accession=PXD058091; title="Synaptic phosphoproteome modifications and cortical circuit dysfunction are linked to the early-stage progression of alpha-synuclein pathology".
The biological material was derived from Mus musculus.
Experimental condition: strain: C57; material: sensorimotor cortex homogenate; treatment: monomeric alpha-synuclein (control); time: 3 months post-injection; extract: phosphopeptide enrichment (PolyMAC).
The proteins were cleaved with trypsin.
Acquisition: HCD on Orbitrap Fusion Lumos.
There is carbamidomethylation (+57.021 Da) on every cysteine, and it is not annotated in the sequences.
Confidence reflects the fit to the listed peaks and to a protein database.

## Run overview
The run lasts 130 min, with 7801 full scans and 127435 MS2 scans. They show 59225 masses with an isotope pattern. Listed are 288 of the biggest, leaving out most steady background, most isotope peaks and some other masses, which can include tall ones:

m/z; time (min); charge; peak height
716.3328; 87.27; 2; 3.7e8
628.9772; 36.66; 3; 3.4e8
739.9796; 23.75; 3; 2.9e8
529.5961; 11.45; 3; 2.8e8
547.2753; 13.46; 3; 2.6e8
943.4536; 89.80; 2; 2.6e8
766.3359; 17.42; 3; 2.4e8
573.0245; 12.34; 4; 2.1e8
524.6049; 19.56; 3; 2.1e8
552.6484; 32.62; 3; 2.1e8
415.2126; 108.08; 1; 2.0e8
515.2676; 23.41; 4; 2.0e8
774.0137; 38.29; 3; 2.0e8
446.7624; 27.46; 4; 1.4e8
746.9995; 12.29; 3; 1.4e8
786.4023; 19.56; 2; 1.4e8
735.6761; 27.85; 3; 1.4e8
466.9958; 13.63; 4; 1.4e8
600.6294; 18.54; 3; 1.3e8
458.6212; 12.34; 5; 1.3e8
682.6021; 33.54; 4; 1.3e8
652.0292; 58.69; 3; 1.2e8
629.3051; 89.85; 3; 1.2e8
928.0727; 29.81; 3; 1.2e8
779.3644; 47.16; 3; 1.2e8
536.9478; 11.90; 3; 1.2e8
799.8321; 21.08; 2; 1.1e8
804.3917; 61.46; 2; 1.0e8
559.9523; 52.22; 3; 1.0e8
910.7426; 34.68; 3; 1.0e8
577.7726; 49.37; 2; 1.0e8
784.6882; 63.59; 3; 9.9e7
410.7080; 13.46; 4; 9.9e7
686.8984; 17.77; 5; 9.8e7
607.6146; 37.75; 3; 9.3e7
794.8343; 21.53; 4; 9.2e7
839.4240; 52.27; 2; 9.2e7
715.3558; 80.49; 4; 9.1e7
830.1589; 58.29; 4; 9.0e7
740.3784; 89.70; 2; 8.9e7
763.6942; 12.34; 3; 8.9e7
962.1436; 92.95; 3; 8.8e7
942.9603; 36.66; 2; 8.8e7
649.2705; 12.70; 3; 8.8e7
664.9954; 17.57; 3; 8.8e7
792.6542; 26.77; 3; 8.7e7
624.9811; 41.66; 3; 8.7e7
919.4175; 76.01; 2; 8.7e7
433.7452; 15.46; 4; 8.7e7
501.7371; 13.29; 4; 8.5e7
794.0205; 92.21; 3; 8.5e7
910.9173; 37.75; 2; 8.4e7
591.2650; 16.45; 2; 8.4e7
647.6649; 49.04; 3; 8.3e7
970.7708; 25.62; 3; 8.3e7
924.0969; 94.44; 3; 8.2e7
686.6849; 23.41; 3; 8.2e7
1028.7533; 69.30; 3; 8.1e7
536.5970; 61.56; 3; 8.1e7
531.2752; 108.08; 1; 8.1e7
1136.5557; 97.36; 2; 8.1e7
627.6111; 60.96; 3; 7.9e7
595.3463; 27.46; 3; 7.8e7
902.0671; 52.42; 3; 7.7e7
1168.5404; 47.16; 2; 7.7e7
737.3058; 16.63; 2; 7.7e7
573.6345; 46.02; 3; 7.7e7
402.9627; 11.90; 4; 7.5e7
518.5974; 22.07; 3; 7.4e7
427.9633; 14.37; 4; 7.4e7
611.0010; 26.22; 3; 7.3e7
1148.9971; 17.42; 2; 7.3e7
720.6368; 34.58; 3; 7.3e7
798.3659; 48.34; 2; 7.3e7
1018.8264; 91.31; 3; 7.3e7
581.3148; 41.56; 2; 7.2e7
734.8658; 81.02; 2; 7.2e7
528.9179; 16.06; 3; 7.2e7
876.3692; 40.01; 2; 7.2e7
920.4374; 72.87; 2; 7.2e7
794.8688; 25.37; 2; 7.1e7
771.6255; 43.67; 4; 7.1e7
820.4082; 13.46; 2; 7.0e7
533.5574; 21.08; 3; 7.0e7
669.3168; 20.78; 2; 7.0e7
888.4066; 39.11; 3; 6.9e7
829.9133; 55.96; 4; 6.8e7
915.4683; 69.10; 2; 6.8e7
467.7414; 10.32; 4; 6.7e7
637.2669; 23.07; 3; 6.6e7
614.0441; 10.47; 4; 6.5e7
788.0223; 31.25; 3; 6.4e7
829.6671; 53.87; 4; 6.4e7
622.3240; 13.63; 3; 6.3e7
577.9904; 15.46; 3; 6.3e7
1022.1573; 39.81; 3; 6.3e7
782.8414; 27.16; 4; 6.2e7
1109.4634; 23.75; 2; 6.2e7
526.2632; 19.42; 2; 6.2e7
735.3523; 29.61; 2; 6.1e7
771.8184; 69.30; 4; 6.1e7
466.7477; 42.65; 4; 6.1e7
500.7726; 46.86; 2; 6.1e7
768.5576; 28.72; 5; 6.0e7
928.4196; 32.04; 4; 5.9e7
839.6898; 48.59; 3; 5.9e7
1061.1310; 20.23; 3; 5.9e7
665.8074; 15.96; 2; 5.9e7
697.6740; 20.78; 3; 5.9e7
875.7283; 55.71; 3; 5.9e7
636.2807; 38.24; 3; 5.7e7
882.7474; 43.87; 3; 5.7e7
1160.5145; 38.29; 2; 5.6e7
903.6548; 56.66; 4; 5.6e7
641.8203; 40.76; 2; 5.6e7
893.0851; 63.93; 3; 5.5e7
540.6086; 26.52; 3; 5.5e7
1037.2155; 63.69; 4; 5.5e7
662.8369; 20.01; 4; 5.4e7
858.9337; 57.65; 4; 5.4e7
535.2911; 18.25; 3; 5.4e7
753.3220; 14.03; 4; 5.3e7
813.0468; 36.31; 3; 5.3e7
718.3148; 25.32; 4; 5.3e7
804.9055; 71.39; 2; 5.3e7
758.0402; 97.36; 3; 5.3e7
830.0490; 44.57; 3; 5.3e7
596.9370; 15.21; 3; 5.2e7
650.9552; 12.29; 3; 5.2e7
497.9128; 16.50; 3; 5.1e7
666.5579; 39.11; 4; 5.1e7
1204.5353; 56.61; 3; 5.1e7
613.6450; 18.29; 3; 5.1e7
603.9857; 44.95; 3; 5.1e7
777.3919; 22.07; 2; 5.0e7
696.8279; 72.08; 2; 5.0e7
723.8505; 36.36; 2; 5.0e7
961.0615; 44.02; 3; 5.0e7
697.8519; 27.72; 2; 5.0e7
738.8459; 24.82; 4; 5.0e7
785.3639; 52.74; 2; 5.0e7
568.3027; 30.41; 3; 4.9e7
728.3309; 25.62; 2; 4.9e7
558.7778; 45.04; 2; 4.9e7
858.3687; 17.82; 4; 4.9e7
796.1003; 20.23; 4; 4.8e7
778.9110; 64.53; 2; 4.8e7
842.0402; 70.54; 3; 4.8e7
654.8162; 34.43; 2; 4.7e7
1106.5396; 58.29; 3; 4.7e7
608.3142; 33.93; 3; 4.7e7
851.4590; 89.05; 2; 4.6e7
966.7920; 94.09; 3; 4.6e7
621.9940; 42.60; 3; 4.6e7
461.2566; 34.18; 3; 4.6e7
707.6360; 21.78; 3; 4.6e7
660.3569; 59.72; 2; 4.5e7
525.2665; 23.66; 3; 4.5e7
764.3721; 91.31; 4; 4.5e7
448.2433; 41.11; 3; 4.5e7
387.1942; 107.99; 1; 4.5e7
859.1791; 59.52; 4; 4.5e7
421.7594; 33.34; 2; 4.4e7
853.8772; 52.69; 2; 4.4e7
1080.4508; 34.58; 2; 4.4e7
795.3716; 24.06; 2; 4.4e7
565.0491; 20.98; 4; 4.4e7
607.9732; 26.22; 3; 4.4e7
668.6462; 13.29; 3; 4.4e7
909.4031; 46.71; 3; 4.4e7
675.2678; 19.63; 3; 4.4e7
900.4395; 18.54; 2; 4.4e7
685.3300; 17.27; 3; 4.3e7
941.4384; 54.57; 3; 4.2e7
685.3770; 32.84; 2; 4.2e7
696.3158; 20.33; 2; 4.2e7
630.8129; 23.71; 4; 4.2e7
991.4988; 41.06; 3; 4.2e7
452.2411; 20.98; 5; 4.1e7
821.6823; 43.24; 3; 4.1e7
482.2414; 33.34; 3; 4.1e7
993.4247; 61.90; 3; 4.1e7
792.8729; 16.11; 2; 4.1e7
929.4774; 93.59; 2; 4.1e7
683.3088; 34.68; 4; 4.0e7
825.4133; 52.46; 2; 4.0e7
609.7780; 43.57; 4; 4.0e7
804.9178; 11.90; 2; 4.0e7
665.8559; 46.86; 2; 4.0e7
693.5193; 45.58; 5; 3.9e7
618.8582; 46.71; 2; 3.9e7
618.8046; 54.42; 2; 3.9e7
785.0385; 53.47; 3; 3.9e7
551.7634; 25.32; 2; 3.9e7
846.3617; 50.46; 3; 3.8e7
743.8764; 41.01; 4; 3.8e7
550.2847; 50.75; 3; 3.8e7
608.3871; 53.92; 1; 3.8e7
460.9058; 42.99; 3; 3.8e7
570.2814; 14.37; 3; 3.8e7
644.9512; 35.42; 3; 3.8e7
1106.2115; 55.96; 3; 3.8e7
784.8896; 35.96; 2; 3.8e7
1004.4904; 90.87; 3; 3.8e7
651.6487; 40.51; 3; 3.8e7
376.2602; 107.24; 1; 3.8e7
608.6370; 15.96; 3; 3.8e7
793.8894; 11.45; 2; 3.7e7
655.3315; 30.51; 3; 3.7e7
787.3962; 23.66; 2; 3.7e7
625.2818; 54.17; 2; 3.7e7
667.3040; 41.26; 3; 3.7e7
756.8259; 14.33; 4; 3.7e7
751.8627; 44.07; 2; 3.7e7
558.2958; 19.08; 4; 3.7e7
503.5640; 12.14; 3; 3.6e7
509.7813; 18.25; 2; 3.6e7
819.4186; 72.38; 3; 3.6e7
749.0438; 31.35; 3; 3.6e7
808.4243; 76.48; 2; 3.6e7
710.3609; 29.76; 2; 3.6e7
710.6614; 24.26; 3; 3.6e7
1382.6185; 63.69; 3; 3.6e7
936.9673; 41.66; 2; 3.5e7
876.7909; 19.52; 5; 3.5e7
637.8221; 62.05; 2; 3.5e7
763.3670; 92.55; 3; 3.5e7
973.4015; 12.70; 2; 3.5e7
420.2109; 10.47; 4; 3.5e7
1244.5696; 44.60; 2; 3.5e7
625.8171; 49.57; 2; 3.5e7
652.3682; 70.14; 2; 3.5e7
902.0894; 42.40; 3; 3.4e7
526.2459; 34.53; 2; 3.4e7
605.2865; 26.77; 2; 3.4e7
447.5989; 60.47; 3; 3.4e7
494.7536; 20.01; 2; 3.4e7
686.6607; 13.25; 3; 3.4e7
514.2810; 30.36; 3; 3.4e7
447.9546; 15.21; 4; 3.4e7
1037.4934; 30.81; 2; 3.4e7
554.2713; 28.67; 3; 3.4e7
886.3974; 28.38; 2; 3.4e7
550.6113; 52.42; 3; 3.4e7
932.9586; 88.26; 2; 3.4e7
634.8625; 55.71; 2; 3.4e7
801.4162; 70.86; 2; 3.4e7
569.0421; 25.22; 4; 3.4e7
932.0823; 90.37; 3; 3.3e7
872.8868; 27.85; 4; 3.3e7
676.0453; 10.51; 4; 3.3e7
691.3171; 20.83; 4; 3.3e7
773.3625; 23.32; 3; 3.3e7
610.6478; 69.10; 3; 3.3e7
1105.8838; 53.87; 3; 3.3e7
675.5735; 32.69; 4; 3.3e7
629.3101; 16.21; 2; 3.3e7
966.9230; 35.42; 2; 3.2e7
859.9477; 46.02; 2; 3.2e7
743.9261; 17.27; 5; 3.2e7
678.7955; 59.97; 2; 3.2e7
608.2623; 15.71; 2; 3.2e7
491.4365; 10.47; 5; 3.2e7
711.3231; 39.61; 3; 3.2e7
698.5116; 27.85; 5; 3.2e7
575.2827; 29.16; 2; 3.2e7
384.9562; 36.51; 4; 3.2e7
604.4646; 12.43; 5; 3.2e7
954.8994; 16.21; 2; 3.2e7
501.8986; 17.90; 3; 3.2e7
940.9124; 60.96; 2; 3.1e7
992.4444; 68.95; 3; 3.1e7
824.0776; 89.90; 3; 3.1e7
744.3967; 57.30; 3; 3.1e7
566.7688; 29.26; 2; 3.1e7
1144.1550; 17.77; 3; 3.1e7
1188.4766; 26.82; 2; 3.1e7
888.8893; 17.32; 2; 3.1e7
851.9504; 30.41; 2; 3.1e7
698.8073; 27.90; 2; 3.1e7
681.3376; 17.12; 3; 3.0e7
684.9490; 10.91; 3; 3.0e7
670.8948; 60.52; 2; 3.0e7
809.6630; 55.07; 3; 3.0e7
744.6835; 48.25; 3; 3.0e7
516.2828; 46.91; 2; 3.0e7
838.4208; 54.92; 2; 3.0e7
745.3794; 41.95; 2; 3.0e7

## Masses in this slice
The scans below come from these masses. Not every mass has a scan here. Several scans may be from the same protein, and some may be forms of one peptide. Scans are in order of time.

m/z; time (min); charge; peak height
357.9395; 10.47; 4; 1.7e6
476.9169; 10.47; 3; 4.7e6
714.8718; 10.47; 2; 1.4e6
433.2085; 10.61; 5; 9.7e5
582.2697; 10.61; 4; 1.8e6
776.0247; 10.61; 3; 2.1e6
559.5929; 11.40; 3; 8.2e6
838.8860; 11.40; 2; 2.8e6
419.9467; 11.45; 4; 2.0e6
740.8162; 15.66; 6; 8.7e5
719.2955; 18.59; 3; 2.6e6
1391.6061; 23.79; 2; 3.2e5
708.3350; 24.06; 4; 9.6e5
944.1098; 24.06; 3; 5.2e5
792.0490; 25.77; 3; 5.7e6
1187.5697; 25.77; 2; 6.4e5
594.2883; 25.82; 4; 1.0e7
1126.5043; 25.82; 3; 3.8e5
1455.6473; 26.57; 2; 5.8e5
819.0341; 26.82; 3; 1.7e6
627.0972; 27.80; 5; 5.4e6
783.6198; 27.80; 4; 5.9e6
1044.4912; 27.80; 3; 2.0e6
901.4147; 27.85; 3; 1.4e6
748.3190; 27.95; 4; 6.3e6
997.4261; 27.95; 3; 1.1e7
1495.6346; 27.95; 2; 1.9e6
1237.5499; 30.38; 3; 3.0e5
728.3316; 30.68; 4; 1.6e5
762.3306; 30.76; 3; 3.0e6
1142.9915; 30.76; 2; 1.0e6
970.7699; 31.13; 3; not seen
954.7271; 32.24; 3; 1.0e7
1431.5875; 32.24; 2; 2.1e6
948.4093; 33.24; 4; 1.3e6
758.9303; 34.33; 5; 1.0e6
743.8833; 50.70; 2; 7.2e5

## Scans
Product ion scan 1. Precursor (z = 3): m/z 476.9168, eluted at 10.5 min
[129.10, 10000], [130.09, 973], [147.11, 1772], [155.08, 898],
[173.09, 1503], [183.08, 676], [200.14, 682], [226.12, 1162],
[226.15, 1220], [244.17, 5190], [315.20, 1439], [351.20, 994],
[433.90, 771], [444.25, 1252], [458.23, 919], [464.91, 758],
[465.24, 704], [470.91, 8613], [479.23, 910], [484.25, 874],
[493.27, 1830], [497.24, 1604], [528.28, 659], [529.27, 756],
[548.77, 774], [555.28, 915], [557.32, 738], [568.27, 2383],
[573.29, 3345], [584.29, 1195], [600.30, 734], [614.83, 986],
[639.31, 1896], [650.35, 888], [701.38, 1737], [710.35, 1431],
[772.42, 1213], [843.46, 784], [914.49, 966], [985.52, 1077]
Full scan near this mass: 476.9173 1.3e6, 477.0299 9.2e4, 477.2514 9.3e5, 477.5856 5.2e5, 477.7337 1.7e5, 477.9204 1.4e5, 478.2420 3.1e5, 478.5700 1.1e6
Hits: {"EADKAAAAKEEAPK": "99%"}
Protein: Brain acid soluble protein 1 (Basp1, Q91XV3)
Explained peaks:
129.10	y1-H2O
130.09	y1-NH3
147.11	y1
173.09	a2
183.08	b2-H2O
200.14	KA internal
226.15	y2-H2O
244.17	y2
315.20	y3
351.20	y6^2+
433.90	y13^3+
444.25	y4
458.23	AKEE internal
470.91	prec-H2O^3+
484.25	b10-H2O^2+
493.27	y10^2+
497.24	b5-H2O
548.77	b11-H2O^2+
555.28	y5-H2O
557.32	y11^2+
568.27	b6-H2O
573.29	y5
584.29	b12-H2O^2+
614.83	y12^2+
639.31	b7-H2O
650.35	y13^2+
701.38	y6
710.35	b8-H2O
772.42	y7
843.46	y8
914.49	y9

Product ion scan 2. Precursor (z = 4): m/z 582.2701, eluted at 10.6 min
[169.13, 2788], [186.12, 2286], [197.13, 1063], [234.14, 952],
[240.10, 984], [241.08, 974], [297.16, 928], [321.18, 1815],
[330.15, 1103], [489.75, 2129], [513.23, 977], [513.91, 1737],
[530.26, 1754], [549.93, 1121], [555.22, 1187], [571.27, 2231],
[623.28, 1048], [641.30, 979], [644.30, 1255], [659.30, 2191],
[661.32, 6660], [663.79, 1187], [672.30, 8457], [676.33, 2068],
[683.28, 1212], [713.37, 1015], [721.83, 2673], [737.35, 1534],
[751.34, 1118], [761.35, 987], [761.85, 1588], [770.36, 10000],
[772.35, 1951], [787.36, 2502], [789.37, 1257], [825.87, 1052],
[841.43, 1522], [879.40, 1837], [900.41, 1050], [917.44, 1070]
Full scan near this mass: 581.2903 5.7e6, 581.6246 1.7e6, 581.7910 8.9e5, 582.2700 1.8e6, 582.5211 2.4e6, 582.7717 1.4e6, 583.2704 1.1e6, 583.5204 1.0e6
Hits: {"GKESQEQPVSDSHQQPNESSK": "99%"}
Protein: SPARC-like protein 1 (Sparcl1, P70663)
Explained peaks:
169.13	PV-CO internal
186.12	b2
197.13	PV internal
234.14	y2
297.16	b3-H2O
321.18	y3
330.15	b6^2+
513.23	b14^3+
513.91	y14^3+
530.26	b5
571.27	y10^2+
623.28	PVSDSH internal
659.30	b6
661.32	y6
663.79	y12-NH3^2+
672.30	y12^2+
721.83	y13^2+
761.35	y14-H2O^2+
761.85	y14-NH3^2+
770.36	y14^2+
772.35	y7-NH3
787.36	b7
789.37	y7
825.87	y15-NH3^2+
900.41	y8-NH3
917.44	y8

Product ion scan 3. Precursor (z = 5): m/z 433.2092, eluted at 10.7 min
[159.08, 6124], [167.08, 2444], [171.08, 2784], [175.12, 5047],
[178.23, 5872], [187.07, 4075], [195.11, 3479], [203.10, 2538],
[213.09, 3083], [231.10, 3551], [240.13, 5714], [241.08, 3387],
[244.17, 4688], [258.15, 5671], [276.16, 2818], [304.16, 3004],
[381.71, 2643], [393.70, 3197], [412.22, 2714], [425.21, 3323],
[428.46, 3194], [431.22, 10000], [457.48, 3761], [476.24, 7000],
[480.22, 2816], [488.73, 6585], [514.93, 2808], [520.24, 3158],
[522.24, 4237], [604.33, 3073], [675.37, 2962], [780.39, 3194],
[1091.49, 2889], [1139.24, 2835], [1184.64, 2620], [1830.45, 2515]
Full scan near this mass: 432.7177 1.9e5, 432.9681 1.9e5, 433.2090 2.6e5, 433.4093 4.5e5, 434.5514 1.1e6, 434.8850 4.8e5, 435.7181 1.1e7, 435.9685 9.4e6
Hits: {"ESTEEKPKDAADGEAKAEEK": "90%"}
Protein: Brain acid soluble protein 1 (Basp1, Q91XV3)
Explained peaks:
203.10	y3^2+
258.15	y2-H2O
276.16	y2
393.70	y7-H2O^2+
412.22	PKDA internal
431.22	y8^2+
476.24	y4
480.22	y9-NH3^2+
488.73	y9^2+
604.33	y5
675.37	y6

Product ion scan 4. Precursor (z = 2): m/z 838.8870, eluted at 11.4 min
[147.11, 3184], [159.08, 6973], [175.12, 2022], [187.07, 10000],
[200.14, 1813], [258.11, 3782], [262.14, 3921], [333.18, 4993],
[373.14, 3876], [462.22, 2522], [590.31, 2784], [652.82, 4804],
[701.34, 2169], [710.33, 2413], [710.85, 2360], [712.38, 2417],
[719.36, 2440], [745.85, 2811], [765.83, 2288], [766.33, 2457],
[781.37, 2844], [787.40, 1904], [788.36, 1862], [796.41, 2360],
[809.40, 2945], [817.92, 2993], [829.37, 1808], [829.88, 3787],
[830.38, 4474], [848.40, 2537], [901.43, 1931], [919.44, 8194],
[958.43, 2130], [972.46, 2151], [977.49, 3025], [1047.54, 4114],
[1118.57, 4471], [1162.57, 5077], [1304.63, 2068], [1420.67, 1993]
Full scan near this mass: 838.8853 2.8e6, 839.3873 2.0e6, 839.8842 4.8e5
Hits: {"DAADGEAKAEEKEADK": "99%"}
Protein: Brain acid soluble protein 1 (Basp1, Q91XV3)
Explained peaks:
147.11	y1
159.08	a2
187.07	b2
200.14	AK internal
258.11	b3
262.14	y2
333.18	y3
373.14	b4
462.22	y4
590.31	y5
652.82	y12^2+
710.33	y13^2+
719.36	y6
745.85	y14^2+
765.83	b15^2+
766.33	b15^2+ M+1
781.37	y15^2+
829.37	b9
829.88	prec-H2O^2+
830.38	prec-H2O^2+ M+1
848.40	y7
901.43	y8-H2O
919.44	y8
1047.54	y9
1118.57	y10
1304.63	y12

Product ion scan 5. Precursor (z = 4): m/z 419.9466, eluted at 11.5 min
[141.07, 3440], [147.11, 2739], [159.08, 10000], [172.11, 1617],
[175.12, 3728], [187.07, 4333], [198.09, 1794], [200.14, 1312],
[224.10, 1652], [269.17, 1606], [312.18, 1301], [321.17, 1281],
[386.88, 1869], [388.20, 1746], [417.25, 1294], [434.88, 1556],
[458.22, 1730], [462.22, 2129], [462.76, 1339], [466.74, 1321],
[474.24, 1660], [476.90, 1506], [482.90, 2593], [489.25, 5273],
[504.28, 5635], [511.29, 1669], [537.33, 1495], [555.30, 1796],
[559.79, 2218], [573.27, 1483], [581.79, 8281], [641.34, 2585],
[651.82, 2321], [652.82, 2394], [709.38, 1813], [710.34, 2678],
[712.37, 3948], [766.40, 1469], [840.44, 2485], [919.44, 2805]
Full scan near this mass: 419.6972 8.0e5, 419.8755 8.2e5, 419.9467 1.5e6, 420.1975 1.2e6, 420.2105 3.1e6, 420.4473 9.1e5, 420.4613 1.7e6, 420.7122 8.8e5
The same neutral mass as scan 4, at another charge and at about the same time. Shared peaks include that scan's b2, y1, y4, y8, y12^2+ and y13^2+.
Hits: {"DAADGEAKAEEKEADK": "90%"}
Protein: Brain acid soluble protein 1 (Basp1, Q91XV3)
Explained peaks:
147.11	y1
159.08	a2
187.07	b2
462.22	y4
559.79	y10^2+
652.82	y12^2+
710.34	y13^2+
919.44	y8

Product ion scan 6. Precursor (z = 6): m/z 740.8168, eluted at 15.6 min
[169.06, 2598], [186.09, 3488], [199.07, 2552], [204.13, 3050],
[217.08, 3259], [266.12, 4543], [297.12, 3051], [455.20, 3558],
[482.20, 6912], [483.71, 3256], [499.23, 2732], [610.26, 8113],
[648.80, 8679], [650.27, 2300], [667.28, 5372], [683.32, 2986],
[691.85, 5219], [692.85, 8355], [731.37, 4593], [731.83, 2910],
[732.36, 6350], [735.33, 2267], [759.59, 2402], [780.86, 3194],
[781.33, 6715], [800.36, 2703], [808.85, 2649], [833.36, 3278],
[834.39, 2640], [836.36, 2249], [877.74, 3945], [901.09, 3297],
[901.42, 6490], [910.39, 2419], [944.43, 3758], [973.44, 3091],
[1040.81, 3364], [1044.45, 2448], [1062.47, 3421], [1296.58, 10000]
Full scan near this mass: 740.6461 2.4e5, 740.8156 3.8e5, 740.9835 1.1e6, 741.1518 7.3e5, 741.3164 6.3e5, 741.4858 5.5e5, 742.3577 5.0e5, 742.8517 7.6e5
Hits: {"HQSEQGNQGQES(ph)DSEAEGEDKAAGSKEHIPHTEQQDQEGK": "35%", "HQSEQGNQGQESDS(ph)EAEGEDKAAGSKEHIPHTEQQDQEGK": "30%", "HQSEQGNQGQESDSEAEGEDKAAGS(ph)KEHIPHTEQQDQEGK": "20%"}
Localization is not certain.
Protein: SPARC-like protein 1 (Sparcl1, P70663)
Explained peaks (first sequence):
186.09	QG internal
199.07	SE-H2O internal
204.13	y2
217.08	SE internal
266.12	b2
297.12	b5-NH3^2+
455.20	b8^2+
482.20	b4
483.71	b9^2+
610.26	b5
648.80	y11^2+
650.27	b6-NH3
667.28	b6
781.33	b7
1044.45	y9-H2O
1062.47	y9
1296.58	y11

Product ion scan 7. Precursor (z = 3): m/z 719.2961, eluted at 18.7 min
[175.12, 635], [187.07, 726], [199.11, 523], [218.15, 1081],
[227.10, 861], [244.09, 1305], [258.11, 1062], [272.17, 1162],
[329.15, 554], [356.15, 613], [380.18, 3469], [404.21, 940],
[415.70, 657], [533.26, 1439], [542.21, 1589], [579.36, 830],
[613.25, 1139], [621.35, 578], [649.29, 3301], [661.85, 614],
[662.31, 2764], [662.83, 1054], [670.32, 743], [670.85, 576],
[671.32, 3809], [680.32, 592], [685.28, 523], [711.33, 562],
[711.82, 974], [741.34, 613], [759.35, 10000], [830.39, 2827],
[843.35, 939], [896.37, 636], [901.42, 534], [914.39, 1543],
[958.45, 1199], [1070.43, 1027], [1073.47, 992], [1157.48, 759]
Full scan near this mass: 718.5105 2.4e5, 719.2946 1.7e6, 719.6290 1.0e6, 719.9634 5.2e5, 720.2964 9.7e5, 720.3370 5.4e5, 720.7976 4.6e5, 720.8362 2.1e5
Hits: {"AGEASAES(ph)TGAADGAAPEEGEAK": "45%", "AGEAS(ph)AESTGAADGAAPEEGEAK": "35%", "AGEASAEST(ph)GAADGAAPEEGEAK": "20%"}
Localization is not certain.
Protein: Brain acid soluble protein 1 (Basp1, Q91XV3)
Explained peaks (first sequence):
187.07	GE internal
199.11	PE-CO internal
218.15	y2
227.10	PE internal
244.09	ADG internal
258.11	b3
329.15	b4
356.15	PEE internal
380.18	y7^2+
404.21	y4
415.70	y8^2+
533.26	y5
542.21	PEEGE internal
613.25	PEEGEA internal
685.28	b8-H3PO4
741.34	y7-H2O
759.35	y7
830.39	y8
843.35	b10-H3PO4
914.39	b11-H3PO4
958.45	y10
1073.47	y11
1157.48	b14-H3PO4

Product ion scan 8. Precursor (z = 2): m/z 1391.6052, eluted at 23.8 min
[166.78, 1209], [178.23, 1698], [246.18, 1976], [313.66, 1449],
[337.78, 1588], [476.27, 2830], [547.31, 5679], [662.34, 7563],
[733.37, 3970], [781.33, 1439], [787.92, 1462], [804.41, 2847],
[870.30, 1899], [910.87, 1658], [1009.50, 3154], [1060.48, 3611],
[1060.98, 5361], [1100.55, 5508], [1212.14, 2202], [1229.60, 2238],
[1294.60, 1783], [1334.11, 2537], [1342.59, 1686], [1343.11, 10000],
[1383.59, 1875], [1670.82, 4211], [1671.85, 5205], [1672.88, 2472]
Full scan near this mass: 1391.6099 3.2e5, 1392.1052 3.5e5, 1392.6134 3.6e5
Hits: {"AEGAGTEEEGT(ph)PKESEPQAAADATEVK": "60%", "AEGAGT(ph)EEEGTPKESEPQAAADATEVK": "20%", "AEGAGTEEEGTPKES(ph)EPQAAADATEVK": "5%"}
Localization is not certain.
Protein: Brain acid soluble protein 1 (Basp1, Q91XV3)
Explained peaks (first sequence):
246.18	y2
476.27	y4
547.31	y5
662.34	y6
733.37	y7
804.41	y8
1100.55	y11
1229.60	y12
1670.82	y16

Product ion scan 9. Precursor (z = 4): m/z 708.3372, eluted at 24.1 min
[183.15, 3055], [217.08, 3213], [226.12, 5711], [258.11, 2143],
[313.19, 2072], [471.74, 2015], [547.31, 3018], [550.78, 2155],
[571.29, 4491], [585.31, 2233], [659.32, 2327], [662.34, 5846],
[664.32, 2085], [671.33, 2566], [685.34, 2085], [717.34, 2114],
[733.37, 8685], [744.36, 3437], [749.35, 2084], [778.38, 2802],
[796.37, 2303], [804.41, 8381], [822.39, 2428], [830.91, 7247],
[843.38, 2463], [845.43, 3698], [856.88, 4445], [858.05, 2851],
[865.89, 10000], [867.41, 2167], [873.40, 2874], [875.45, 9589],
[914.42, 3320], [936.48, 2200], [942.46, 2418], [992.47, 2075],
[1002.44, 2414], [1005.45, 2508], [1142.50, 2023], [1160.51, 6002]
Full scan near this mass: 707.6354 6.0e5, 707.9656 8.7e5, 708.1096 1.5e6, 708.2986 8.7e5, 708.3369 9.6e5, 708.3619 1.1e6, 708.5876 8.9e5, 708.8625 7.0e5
Hits: {"KAEGAGTEEEGTPKESEPQAAADATEVK": "90%"}
Protein: Brain acid soluble protein 1 (Basp1, Q91XV3)
Explained peaks:
217.08	ES internal
226.12	PQ internal
258.11	AEG internal
547.31	y5
550.78	y11^2+
662.34	y6
733.37	y7
744.36	b8
778.38	y15-H2O^2+
804.41	y8
856.88	b17-H2O^2+
865.89	b17^2+
873.40	b9
875.45	y9
914.42	b18^2+
1002.44	b10
1005.45	b20-NH3^2+
1160.51	b12

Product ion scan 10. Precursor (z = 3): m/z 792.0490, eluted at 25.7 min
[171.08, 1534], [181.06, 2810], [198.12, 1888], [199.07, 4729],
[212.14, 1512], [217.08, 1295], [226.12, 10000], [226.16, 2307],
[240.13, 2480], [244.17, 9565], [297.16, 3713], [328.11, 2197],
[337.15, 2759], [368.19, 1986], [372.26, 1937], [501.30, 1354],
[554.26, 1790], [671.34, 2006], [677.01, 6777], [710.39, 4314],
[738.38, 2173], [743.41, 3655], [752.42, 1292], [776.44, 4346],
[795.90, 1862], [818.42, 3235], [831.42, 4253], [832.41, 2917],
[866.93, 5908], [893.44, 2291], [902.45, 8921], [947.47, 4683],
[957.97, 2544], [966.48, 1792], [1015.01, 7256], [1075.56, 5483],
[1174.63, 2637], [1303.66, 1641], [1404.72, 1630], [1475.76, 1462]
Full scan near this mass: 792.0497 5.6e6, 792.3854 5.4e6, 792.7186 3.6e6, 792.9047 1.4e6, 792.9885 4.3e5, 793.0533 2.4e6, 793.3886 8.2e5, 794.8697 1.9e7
Hits: {"ESEPQAAADATEVKESTEEKPK": "99%"}
Protein: Brain acid soluble protein 1 (Basp1, Q91XV3)
Explained peaks:
198.12	PQ-CO internal
199.07	b2-H2O
217.08	b2
226.12	PQ internal
226.16	y2-H2O
244.17	y2
297.16	PQA internal
328.11	b3-H2O
368.19	PQAA internal
372.26	y3
501.30	y4
554.26	PQAAAD internal
677.01	y19^3+
738.38	y13^2+
795.90	y14^2+
818.42	y7
831.42	y15^2+
866.93	y16^2+
902.45	y17^2+
947.47	y8
957.97	y18-NH3^2+
966.48	y18^2+
1015.01	y19^2+
1075.56	y9
1174.63	y10
1303.66	y11
1404.72	y12
1475.76	y13

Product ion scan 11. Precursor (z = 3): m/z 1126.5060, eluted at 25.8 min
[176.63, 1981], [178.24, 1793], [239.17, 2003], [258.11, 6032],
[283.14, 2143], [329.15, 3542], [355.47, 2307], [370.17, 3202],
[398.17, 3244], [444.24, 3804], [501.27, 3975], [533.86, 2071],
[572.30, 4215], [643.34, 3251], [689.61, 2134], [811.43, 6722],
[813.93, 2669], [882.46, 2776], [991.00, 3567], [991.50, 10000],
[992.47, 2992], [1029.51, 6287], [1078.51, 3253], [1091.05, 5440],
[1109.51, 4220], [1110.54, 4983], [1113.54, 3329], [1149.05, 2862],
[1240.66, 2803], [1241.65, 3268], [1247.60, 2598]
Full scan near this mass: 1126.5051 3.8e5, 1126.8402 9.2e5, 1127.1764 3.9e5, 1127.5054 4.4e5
Hits: {"AGEASAES(ph)TGAADGAAPEEGEAKKTEAPAAAGPEAK": "55%", "AGEASAEST(ph)GAADGAAPEEGEAKKTEAPAAAGPEAK": "20%", "AGEAS(ph)AESTGAADGAAPEEGEAKKTEAPAAAGPEAK": "10%"}
Localization is not certain.
Protein: Brain acid soluble protein 1 (Basp1, Q91XV3)
Explained peaks (first sequence):
258.11	b3
329.15	b4
398.17	b5-H2O
444.24	y4
501.27	y5
572.30	y6
643.34	y7
811.43	y9
882.46	y10
991.00	y20^2+
1240.66	y13
1241.65	y13 M+1
1247.60	y27^2+

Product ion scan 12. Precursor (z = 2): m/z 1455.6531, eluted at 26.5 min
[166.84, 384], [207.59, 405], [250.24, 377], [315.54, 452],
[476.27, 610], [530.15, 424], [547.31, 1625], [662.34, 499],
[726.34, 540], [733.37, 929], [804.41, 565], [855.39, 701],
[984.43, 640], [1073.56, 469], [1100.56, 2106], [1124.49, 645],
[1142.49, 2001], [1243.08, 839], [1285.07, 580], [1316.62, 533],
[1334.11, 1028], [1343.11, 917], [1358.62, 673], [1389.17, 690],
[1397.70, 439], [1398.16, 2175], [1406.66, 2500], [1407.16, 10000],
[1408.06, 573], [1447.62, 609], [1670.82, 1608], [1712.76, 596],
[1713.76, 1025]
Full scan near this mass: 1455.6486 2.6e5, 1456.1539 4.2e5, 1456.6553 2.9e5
Against scan 9, the neutral mass is about 79.97 Da heavier. Shared peaks include scan 9's y5, y6, y7 and y8.
Hits: {"KAEGAGTEEEGT(ph)PKESEPQAAADATEVK": "55%", "KAEGAGT(ph)EEEGTPKESEPQAAADATEVK": "35%"}
Localization is not certain.
Protein: Brain acid soluble protein 1 (Basp1, Q91XV3)
Explained peaks (first sequence):
476.27	y4
547.31	y5
662.34	y6
726.34	b8-H2O
733.37	y7
804.41	y8
855.39	b9-H2O
984.43	b10-H2O
1100.56	y11
1142.49	b12-H3PO4
1316.62	y13
1406.66	prec-H3PO4^2+
1447.62	b14-H2O
1670.82	y16
1712.76	b17-H3PO4
1713.76	b17-H3PO4 M+1

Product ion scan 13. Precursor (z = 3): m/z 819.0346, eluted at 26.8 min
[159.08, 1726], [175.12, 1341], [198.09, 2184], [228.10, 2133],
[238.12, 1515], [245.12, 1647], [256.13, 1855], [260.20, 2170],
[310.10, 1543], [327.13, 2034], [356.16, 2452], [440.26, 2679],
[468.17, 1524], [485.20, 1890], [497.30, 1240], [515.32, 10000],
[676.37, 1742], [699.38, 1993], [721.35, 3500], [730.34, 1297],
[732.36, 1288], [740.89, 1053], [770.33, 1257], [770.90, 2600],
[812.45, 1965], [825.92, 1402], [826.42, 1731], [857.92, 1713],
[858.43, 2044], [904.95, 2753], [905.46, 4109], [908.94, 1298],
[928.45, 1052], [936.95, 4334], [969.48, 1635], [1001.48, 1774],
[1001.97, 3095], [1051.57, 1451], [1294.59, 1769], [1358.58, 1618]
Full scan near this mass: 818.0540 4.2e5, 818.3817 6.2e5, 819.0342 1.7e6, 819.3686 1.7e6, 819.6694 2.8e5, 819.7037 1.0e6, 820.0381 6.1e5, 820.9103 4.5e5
Hits: {"TGS(ph)QEGTSM(ox)EGSRPAAPAEPGTLK": "80%", "T(ph)GSQEGTSM(ox)EGSRPAAPAEPGTLK": "10%"}
Localization is not certain.
Protein: Protein HID1 (Hid1, Q8R1F6)
Explained peaks (first sequence):
159.08	b2
228.10	b3-H3PO4
238.12	PGT-H2O internal
256.13	PGT internal
260.20	y2
356.16	b4-H3PO4
485.20	b5-H3PO4
497.30	y5-H2O
515.32	y5
676.37	y14^2+
740.89	y15^2+
812.45	y8
825.92	y17-CH4SO^2+
826.42	y17-CH4SO^2+ M+1
857.92	y17^2+
858.43	y17^2+ M+1
904.95	y19-CH4SO^2+
905.46	y19-CH4SO^2+ M+1
928.45	y19-NH3^2+
936.95	y19^2+
969.48	y20-CH4SO^2+
1001.48	y20^2+
1001.97	y20^2+ M+1
1051.57	y11

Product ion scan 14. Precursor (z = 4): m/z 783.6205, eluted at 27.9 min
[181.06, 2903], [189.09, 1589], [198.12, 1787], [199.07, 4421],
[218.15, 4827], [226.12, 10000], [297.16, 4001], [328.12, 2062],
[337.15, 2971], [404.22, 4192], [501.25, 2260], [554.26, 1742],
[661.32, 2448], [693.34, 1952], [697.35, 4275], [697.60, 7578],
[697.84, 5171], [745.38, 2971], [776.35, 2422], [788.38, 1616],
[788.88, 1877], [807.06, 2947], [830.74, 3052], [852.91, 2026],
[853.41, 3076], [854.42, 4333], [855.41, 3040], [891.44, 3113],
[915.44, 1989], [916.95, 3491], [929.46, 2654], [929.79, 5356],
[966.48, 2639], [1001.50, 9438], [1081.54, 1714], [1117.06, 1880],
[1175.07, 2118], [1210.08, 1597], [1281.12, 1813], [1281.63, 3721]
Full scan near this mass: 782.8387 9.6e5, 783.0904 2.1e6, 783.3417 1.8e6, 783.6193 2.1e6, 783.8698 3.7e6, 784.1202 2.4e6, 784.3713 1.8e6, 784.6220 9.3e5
Relative to scan 10, this peptide measures about 757.33 Da heavier. Moved by the same mass, divided by the ion's charge: scan 10's y2 to 1001.50 (y10 here), y13^2+ to 1117.06 (y21^2+ here), y15^2+ to 1210.08 (y23^2+ here), y17^2+ to 1281.12 (y25^2+ here), y19^3+ to 929.46 (y27^3+ here).
Hits: {"ESEPQAAADATEVKESTEEKPKDAADGEAK": "99%"}
Protein: Brain acid soluble protein 1 (Basp1, Q91XV3)
Explained peaks:
189.09	a2
198.12	PQ-CO internal
199.07	b2-H2O
218.15	y2
226.12	PQ internal
297.16	PQA internal
328.12	b3-H2O
404.22	y4
501.25	y10^2+
554.26	PQAAAD internal
661.32	y7
697.35	y27^4+
697.60	y27^4+ M+1
697.84	y27^4+ M+2
776.35	y8
788.38	y15^2+
788.88	y15^2+ M+1
807.06	y23^3+
830.74	y24^3+
852.91	y16^2+
853.41	y16^2+ M+1
854.42	y25^3+
916.95	y17^2+
929.46	y27^3+
929.79	y27^3+ M+1
966.48	y18^2+
1001.50	y10
1081.54	y20^2+
1117.06	y21^2+
1210.08	y23^2+
1281.12	y25^2+
1281.63	y25^2+ M+1

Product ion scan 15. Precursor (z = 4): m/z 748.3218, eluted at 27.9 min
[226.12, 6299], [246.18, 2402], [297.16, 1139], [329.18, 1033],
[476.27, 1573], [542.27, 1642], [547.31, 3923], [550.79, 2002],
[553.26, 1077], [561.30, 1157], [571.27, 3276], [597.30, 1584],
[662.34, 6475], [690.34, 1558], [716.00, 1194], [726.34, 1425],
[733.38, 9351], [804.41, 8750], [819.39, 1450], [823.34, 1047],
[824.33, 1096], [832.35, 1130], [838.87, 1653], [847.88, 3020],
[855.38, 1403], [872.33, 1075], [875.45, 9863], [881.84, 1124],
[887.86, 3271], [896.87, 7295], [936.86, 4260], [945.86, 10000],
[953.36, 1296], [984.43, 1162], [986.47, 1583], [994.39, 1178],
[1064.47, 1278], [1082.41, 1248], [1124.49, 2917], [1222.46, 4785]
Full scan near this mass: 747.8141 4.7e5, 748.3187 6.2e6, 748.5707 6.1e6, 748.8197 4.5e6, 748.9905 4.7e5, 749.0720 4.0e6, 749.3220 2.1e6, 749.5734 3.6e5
Compared with scan 9, the neutral mass is about 159.94 Da heavier. Shared peaks include that scan's y5, y6, y7, y8, y9 and y11^2+. Moved by the same mass, divided by the ion's charge: scan 9's b17^2+ to 945.86, b18^2+ to 994.39.
Hits: {"KAEGAGT(ph)EEEGT(ph)PKESEPQAAADATEVK": "85%", "KAEGAGT(ph)EEEGTPKES(ph)EPQAAADATEVK": "15%"}
Localization is not certain.
Protein: Brain acid soluble protein 1 (Basp1, Q91XV3)
Explained peaks (first sequence):
226.12	PQ internal
246.18	y2
297.16	PQA internal
329.18	b3
476.27	y4
542.27	y11-NH3^2+
547.31	y5
550.79	y11^2+
571.27	PKESE internal
597.30	b7-H3PO4
662.34	y6
726.34	b8-H3PO4
733.38	y7
804.41	y8
824.33	b8
832.35	b16-H3PO4^2+
855.38	b9-H3PO4
872.33	b16-H2O^2+
875.45	y9
896.87	b17-H3PO4^2+
936.86	b17-H2O^2+
945.86	b17^2+
953.36	b9
984.43	b10-H3PO4
994.39	b18^2+
1082.41	b10

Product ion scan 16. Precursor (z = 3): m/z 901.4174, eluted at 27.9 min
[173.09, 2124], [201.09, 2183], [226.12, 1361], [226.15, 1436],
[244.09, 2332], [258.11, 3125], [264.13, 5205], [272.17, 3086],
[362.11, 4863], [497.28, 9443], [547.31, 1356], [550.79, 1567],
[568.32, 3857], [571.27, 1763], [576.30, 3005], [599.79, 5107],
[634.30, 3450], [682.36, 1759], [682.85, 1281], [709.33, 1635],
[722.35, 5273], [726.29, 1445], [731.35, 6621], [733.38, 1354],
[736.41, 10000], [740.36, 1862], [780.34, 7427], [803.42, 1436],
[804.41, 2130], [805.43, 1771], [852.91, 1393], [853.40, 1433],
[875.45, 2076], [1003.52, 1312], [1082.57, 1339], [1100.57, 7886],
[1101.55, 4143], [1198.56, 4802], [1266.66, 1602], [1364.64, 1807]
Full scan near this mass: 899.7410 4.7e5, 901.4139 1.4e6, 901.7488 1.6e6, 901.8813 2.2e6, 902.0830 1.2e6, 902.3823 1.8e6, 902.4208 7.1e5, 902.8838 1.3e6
Compared with scan 9, the neutral mass is about 128.09 Da lighter. The peaks in common include scan 9's y5, y7, y8, y9 and y11^2+.
Hits: {"AEGAGTEEEGTPKESEPQAAADATEVK": "90%"}
Protein: Brain acid soluble protein 1 (Basp1, Q91XV3)
Explained peaks:
173.09	a2
201.09	b2
258.11	b3
547.31	y5
550.79	y11^2+
571.27	PKESE internal
733.38	y7
804.41	y8
875.45	y9
1003.52	y10
1082.57	y11-H2O
1100.57	y11

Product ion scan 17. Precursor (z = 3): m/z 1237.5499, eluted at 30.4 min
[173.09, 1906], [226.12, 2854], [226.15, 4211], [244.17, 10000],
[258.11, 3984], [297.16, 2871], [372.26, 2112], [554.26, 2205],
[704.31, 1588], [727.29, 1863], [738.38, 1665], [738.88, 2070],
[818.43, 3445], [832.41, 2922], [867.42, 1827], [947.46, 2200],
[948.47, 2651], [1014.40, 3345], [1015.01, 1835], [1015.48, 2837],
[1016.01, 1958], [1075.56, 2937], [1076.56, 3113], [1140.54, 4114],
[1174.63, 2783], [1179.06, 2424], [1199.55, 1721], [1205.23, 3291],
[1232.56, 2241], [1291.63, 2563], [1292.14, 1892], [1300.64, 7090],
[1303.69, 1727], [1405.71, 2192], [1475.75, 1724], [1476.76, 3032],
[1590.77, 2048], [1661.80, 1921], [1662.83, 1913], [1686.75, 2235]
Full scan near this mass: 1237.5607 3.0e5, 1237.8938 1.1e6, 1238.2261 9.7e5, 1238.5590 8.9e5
Hits: {"AEGAGTEEEGT(ph)PKESEPQAAADATEVKESTEEKPK": "45%", "AEGAGT(ph)EEEGTPKESEPQAAADATEVKESTEEKPK": "30%", "AEGAGTEEEGTPKES(ph)EPQAAADATEVKESTEEKPK": "15%"}
Localization is not certain.
Protein: Brain acid soluble protein 1 (Basp1, Q91XV3)
Explained peaks (first sequence):
173.09	a2
226.12	PQ internal
226.15	y2-H2O
244.17	y2
258.11	b3
297.16	PQA internal
372.26	y3
554.26	PQAAAD internal
727.29	b8-H2O
738.38	y13^2+
738.88	y13^2+ M+1
818.43	y7
947.46	y8
1014.40	b11-H3PO4
1015.01	y19^2+
1075.56	y9
1076.56	y9 M+1
1174.63	y10
1179.06	y22-NH3^2+
1291.63	y24-NH3^2+
1303.69	y11
1475.75	y13
1476.76	y13 M+1
1590.77	y14
1661.80	y15

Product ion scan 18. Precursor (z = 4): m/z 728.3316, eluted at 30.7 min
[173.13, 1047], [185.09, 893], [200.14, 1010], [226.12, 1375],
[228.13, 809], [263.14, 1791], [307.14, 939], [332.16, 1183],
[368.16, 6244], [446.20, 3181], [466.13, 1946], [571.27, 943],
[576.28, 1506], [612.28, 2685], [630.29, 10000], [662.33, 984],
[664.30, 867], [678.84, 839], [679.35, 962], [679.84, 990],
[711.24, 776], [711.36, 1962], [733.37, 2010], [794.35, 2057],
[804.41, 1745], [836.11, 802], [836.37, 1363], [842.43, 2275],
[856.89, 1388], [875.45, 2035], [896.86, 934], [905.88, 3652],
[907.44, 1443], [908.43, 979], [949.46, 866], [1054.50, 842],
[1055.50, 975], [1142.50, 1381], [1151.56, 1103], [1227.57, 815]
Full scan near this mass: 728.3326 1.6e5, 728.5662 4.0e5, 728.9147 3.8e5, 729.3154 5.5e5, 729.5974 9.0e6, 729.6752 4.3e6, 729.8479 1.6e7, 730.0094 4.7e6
Against scan 15, the neutral mass is about 79.96 Da lighter. Recurring here: scan 15's y6, y7, y8 and y9. Shifted by that mass, divided by the ion's charge: that scan's b17^2+ to 905.88.
Hits: {"KAEGAGTEEEGT(ph)PKESEPQAAADATEVK": "55%", "KAEGAGT(ph)EEEGTPKESEPQAAADATEVK": "25%", "KAEGAGTEEEGTPKES(ph)EPQAAADATEVK": "10%"}
Localization is not certain.
Protein: Brain acid soluble protein 1 (Basp1, Q91XV3)
Explained peaks (first sequence):
185.09	b4-NH3^2+
200.14	b2
571.27	PKESE internal
662.33	y6
733.37	y7
804.41	y8
856.89	b17-H3PO4^2+
875.45	y9
896.86	b17-H2O^2+
905.88	b17^2+
1142.50	b12-H3PO4
Probable co-eluting peptide: ESSPFINSTDTEK, 2+, precursor 727.84. Ions: y7 794.35, y8 907.44, y9 1054.50, y10 1151.56

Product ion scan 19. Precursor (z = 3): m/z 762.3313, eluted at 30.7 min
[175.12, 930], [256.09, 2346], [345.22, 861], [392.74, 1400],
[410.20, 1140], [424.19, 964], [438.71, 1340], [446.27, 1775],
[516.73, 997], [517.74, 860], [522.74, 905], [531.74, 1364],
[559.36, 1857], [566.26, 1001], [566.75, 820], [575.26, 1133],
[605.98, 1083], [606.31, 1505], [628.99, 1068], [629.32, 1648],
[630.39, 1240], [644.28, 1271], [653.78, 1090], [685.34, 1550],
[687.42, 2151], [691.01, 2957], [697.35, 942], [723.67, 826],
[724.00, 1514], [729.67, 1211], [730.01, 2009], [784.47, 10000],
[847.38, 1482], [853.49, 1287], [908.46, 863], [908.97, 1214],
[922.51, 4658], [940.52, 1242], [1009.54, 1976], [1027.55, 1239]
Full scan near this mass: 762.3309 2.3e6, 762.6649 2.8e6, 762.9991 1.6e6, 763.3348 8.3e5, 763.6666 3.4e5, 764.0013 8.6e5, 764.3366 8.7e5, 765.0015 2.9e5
Hits: {"DAS(ph)PGRGSHSQSSS(ph)PGALTLGR": "85%", "DASPGRGS(ph)HSQSSS(ph)PGALTLGR": "10%"}
Localization is not certain.
Protein: Synapsin-1 (Syn1, O88935)
Explained peaks (first sequence):
175.12	y1
256.09	b3-H3PO4
345.22	y3
392.74	y8^2+
424.19	b9-H3PO4^2+
446.27	y4
531.74	b11-H3PO4^2+
559.36	y5
575.26	b12-H3PO4^2+
630.39	y6
687.42	y7
729.67	prec-H3PO4^3+
730.01	prec-H3PO4^3+ M+1
784.47	y8
847.38	b9-H3PO4
853.49	y9-H3PO4
940.52	y10-H3PO4
1027.55	y11-H3PO4

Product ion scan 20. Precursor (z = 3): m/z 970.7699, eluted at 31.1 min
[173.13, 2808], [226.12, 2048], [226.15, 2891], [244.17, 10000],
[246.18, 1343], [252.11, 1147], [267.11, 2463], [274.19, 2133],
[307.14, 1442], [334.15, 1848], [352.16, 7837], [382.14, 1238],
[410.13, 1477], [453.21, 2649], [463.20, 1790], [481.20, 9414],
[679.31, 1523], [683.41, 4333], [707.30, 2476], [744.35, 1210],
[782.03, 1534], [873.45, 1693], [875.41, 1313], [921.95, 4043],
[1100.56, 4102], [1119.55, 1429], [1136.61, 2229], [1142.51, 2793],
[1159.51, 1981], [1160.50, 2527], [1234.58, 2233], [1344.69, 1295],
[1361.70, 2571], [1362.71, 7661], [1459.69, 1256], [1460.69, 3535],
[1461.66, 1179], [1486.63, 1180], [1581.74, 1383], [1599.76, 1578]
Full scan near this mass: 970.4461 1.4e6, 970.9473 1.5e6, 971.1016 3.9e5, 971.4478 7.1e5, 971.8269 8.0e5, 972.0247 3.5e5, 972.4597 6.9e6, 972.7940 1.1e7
Hits: {"KAEGAGTEEEGTPKES(ph)EPQAAADATEVK": "50%", "KAEGAGTEEEGT(ph)PKESEPQAAADATEVK": "5%", "none of these": "45%"}
Localization is not certain.
Protein: Brain acid soluble protein 1 (Basp1, Q91XV3), if the peptide is right
Explained peaks (first sequence):
246.18	y2
744.35	b8
1100.56	y11
1142.51	b12-H2O
1160.50	b12

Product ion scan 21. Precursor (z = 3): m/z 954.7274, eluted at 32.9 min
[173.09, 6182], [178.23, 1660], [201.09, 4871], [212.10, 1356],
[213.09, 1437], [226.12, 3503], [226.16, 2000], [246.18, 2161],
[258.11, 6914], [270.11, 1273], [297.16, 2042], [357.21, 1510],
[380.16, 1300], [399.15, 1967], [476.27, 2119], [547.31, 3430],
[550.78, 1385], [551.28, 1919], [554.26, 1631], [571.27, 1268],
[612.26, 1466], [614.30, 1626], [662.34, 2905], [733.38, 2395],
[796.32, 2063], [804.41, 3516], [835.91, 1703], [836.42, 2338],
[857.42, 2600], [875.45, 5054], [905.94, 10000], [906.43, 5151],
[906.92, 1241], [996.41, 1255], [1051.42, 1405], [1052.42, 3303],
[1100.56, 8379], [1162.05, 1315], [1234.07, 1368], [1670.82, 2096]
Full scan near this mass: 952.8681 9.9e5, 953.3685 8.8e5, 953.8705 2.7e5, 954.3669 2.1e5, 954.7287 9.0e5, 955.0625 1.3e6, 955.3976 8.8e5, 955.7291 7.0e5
Compared with scan 15, the neutral mass is about 128.10 Da lighter. Shared peaks include scan 15's y2, y4, y5, y6, y7, y8, y9 and y11^2+. Shifted by that mass: scan 15's b3 to 201.09 (b2 here).
Hits: {"AEGAGT(ph)EEEGT(ph)PKESEPQAAADATEVK": "85%", "none of these": "15%"}
Protein: Brain acid soluble protein 1 (Basp1, Q91XV3)
Explained peaks:
173.09	a2
201.09	b2
226.12	PQ internal
226.16	PK internal
246.18	y2
258.11	b3
297.16	PQA internal
357.21	y3-H2O
476.27	y4
547.31	y5
550.78	y11^2+
554.26	PQAAAD internal
571.27	PKESE internal
662.34	y6
733.38	y7
804.41	y8
835.91	y16^2+
875.45	y9
905.94	y18-H3PO4^2+
1100.56	y11
1670.82	y16

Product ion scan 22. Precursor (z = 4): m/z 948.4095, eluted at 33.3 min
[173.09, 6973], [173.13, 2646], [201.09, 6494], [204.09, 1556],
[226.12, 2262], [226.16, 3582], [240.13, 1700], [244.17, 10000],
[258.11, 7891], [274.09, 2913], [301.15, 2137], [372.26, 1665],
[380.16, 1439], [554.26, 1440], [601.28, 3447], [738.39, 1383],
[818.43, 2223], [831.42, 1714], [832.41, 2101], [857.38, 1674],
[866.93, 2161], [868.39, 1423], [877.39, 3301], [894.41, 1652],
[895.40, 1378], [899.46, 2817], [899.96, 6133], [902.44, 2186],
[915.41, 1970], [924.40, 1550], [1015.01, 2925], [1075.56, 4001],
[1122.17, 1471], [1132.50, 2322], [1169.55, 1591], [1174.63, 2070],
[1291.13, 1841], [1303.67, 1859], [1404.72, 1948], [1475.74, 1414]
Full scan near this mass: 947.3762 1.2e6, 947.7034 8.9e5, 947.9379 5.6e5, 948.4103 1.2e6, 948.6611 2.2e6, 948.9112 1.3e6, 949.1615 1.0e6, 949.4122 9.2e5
Hits: {"AEGAGTEEEGT(ph)PKES(ph)EPQAAADATEVKESTEEKPK": "50%", "AEGAGT(ph)EEEGTPKES(ph)EPQAAADATEVKESTEEKPK": "20%", "AEGAGT(ph)EEEGT(ph)PKESEPQAAADATEVKESTEEKPK": "20%"}
Localization is not certain.
Protein: Brain acid soluble protein 1 (Basp1, Q91XV3)
Explained peaks (first sequence):
173.09	a2
201.09	b2
226.12	PQ internal
226.16	y2-H2O
244.17	y2
258.11	b3
372.26	y3
554.26	PQAAAD internal
738.39	y13^2+
818.43	y7
831.42	y15^2+
866.93	y16^2+
902.44	y17^2+
1015.01	y19^2+
1075.56	y9
1174.63	y10
1291.13	y24-H3PO4^2+
1303.67	y11
1404.72	y12
1475.74	y13

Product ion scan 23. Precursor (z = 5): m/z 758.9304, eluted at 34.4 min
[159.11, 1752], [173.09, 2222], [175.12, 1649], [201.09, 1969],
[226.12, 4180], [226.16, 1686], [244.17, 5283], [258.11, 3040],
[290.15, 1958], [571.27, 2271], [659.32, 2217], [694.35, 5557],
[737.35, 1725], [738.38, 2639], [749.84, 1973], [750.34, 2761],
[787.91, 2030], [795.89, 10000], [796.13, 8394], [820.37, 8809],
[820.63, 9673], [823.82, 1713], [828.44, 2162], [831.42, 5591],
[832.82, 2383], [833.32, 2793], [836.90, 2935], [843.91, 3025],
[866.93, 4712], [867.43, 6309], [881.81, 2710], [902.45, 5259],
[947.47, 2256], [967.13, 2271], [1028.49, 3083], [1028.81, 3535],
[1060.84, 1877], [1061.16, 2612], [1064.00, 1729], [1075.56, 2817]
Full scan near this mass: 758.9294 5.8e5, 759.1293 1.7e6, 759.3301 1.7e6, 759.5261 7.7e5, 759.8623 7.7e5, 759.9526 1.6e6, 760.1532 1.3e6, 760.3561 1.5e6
Hits: {"AEGAGTEEEGT(ph)PKES(ph)EPQAAADATEVKESTEEKPK": "45%", "AEGAGT(ph)EEEGT(ph)PKESEPQAAADATEVKESTEEKPK": "35%", "AEGAGT(ph)EEEGTPKES(ph)EPQAAADATEVKESTEEKPK": "10%"}
Localization is not certain.
Protein: Brain acid soluble protein 1 (Basp1, Q91XV3)
Explained peaks (first sequence):
173.09	a2
201.09	b2
226.16	y2-H2O
244.17	y2
258.11	b3
694.35	y12-NH3^2+
738.38	y13^2+
795.89	y14^2+
831.42	y15^2+
832.82	b16-H3PO4^2+
833.32	b16-H3PO4^2+ M+1
866.93	y16^2+
867.43	y16^2+ M+1
881.81	b16^2+
902.45	y17^2+
947.47	y8
1075.56	y9

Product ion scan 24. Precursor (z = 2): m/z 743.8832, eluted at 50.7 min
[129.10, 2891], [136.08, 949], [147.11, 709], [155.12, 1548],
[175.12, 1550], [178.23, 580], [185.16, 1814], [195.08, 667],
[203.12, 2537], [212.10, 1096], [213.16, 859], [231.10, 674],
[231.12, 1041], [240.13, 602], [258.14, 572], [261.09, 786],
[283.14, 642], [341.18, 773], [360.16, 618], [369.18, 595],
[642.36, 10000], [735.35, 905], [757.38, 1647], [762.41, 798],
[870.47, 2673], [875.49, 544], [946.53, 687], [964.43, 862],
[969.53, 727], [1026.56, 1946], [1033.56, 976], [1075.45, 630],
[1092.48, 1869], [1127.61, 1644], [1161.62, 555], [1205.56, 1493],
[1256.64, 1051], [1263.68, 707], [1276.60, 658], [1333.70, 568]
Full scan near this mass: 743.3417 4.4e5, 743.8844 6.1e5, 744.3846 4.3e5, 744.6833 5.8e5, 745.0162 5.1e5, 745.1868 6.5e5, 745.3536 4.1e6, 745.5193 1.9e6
Hits: {"VMETGVIDPEIQR": "99%"}
Protein: Contactin-associated protein 1 (Cntnap1, O54991)
Explained peaks:
175.12	y1
185.16	VI-CO internal
203.12	a2
213.16	VI internal
231.10	ET internal
231.12	b2
240.13	TGV-H2O internal
258.14	TGV internal
261.09	ME internal
360.16	b3
642.36	y5
757.38	y6
870.47	y7
969.53	y8
1026.56	y9
1127.61	y10
1256.64	y11

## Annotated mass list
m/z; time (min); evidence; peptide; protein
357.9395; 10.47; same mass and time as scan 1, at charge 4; EADKAAAAKEEAPK; Basp1
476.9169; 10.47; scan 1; EADKAAAAKEEAPK; Basp1
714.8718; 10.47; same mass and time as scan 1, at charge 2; EADKAAAAKEEAPK; Basp1
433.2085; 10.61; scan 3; ESTEEKPKDAADGEAKAEEK; Basp1
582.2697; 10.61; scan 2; GKESQEQPVSDSHQQPNESSK; Sparcl1
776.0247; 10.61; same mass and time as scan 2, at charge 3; GKESQEQPVSDSHQQPNESSK; Sparcl1
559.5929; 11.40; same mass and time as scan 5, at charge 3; DAADGEAKAEEKEADK; Basp1
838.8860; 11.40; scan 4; DAADGEAKAEEKEADK; Basp1
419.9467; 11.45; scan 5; DAADGEAKAEEKEADK; Basp1
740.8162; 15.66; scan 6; HQSEQGNQGQES(ph)DSEAEGEDKAAGSKEHIPHTEQQDQEGK (site uncertain); Sparcl1
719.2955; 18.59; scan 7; AGEASAES(ph)TGAADGAAPEEGEAK (site uncertain); Basp1
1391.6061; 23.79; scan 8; AEGAGTEEEGT(ph)PKESEPQAAADATEVK (site uncertain); Basp1
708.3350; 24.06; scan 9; KAEGAGTEEEGTPKESEPQAAADATEVK; Basp1
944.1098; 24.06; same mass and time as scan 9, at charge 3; KAEGAGTEEEGTPKESEPQAAADATEVK; Basp1
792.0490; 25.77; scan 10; ESEPQAAADATEVKESTEEKPK; Basp1
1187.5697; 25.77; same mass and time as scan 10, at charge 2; ESEPQAAADATEVKESTEEKPK; Basp1
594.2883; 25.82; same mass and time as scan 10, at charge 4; ESEPQAAADATEVKESTEEKPK; Basp1
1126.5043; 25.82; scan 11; AGEASAES(ph)TGAADGAAPEEGEAKKTEAPAAAGPEAK (site uncertain); Basp1
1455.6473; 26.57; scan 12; KAEGAGTEEEGT(ph)PKESEPQAAADATEVK (site uncertain); Basp1
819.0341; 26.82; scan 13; TGS(ph)QEGTSM(ox)EGSRPAAPAEPGTLK (site uncertain); Hid1
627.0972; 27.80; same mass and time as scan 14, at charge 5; ESEPQAAADATEVKESTEEKPKDAADGEAK; Basp1
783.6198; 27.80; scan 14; ESEPQAAADATEVKESTEEKPKDAADGEAK; Basp1
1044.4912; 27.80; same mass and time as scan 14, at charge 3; ESEPQAAADATEVKESTEEKPKDAADGEAK; Basp1
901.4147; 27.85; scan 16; AEGAGTEEEGTPKESEPQAAADATEVK; Basp1
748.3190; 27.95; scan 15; KAEGAGT(ph)EEEGT(ph)PKESEPQAAADATEVK (site uncertain); Basp1
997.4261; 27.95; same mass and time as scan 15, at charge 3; KAEGAGT(ph)EEEGT(ph)PKESEPQAAADATEVK (site uncertain); Basp1
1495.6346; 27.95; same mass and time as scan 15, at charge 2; KAEGAGT(ph)EEEGT(ph)PKESEPQAAADATEVK (site uncertain); Basp1
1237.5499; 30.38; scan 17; AEGAGTEEEGT(ph)PKESEPQAAADATEVKESTEEKPK (site uncertain); Basp1
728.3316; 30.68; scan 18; KAEGAGTEEEGT(ph)PKESEPQAAADATEVK (site uncertain); Basp1
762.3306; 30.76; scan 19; DAS(ph)PGRGSHSQSSS(ph)PGALTLGR (site uncertain); Syn1
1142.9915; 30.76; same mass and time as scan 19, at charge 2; DAS(ph)PGRGSHSQSSS(ph)PGALTLGR (site uncertain); Syn1
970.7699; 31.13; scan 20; KAEGAGTEEEGTPKES(ph)EPQAAADATEVK (uncertain); Basp1, if the peptide is right
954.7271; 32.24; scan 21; AEGAGT(ph)EEEGT(ph)PKESEPQAAADATEVK; Basp1
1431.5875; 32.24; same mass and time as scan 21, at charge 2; AEGAGT(ph)EEEGT(ph)PKESEPQAAADATEVK; Basp1
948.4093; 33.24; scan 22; AEGAGTEEEGT(ph)PKES(ph)EPQAAADATEVKESTEEKPK (site uncertain); Basp1
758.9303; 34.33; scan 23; AEGAGTEEEGT(ph)PKES(ph)EPQAAADATEVKESTEEKPK (site uncertain); Basp1
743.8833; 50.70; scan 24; VMETGVIDPEIQR; Cntnap1

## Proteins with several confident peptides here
- Scans 1, 3, 4, 5, 7, 8, 9, 10, 11, 12, 14, 15, 16, 17, 18, 21, 22 and 23: 10 peptides of Brain acid soluble protein 1 (Basp1, Q91XV3). These scans cover residues 25-86 and 124-159 of its 226 residues. Scan 20 may belong here too.
- Scans 2 and 6: 2 peptides of SPARC-like protein 1 (Sparcl1, P70663). These scans cover residues 152-172 and 259-298 of its 650 residues.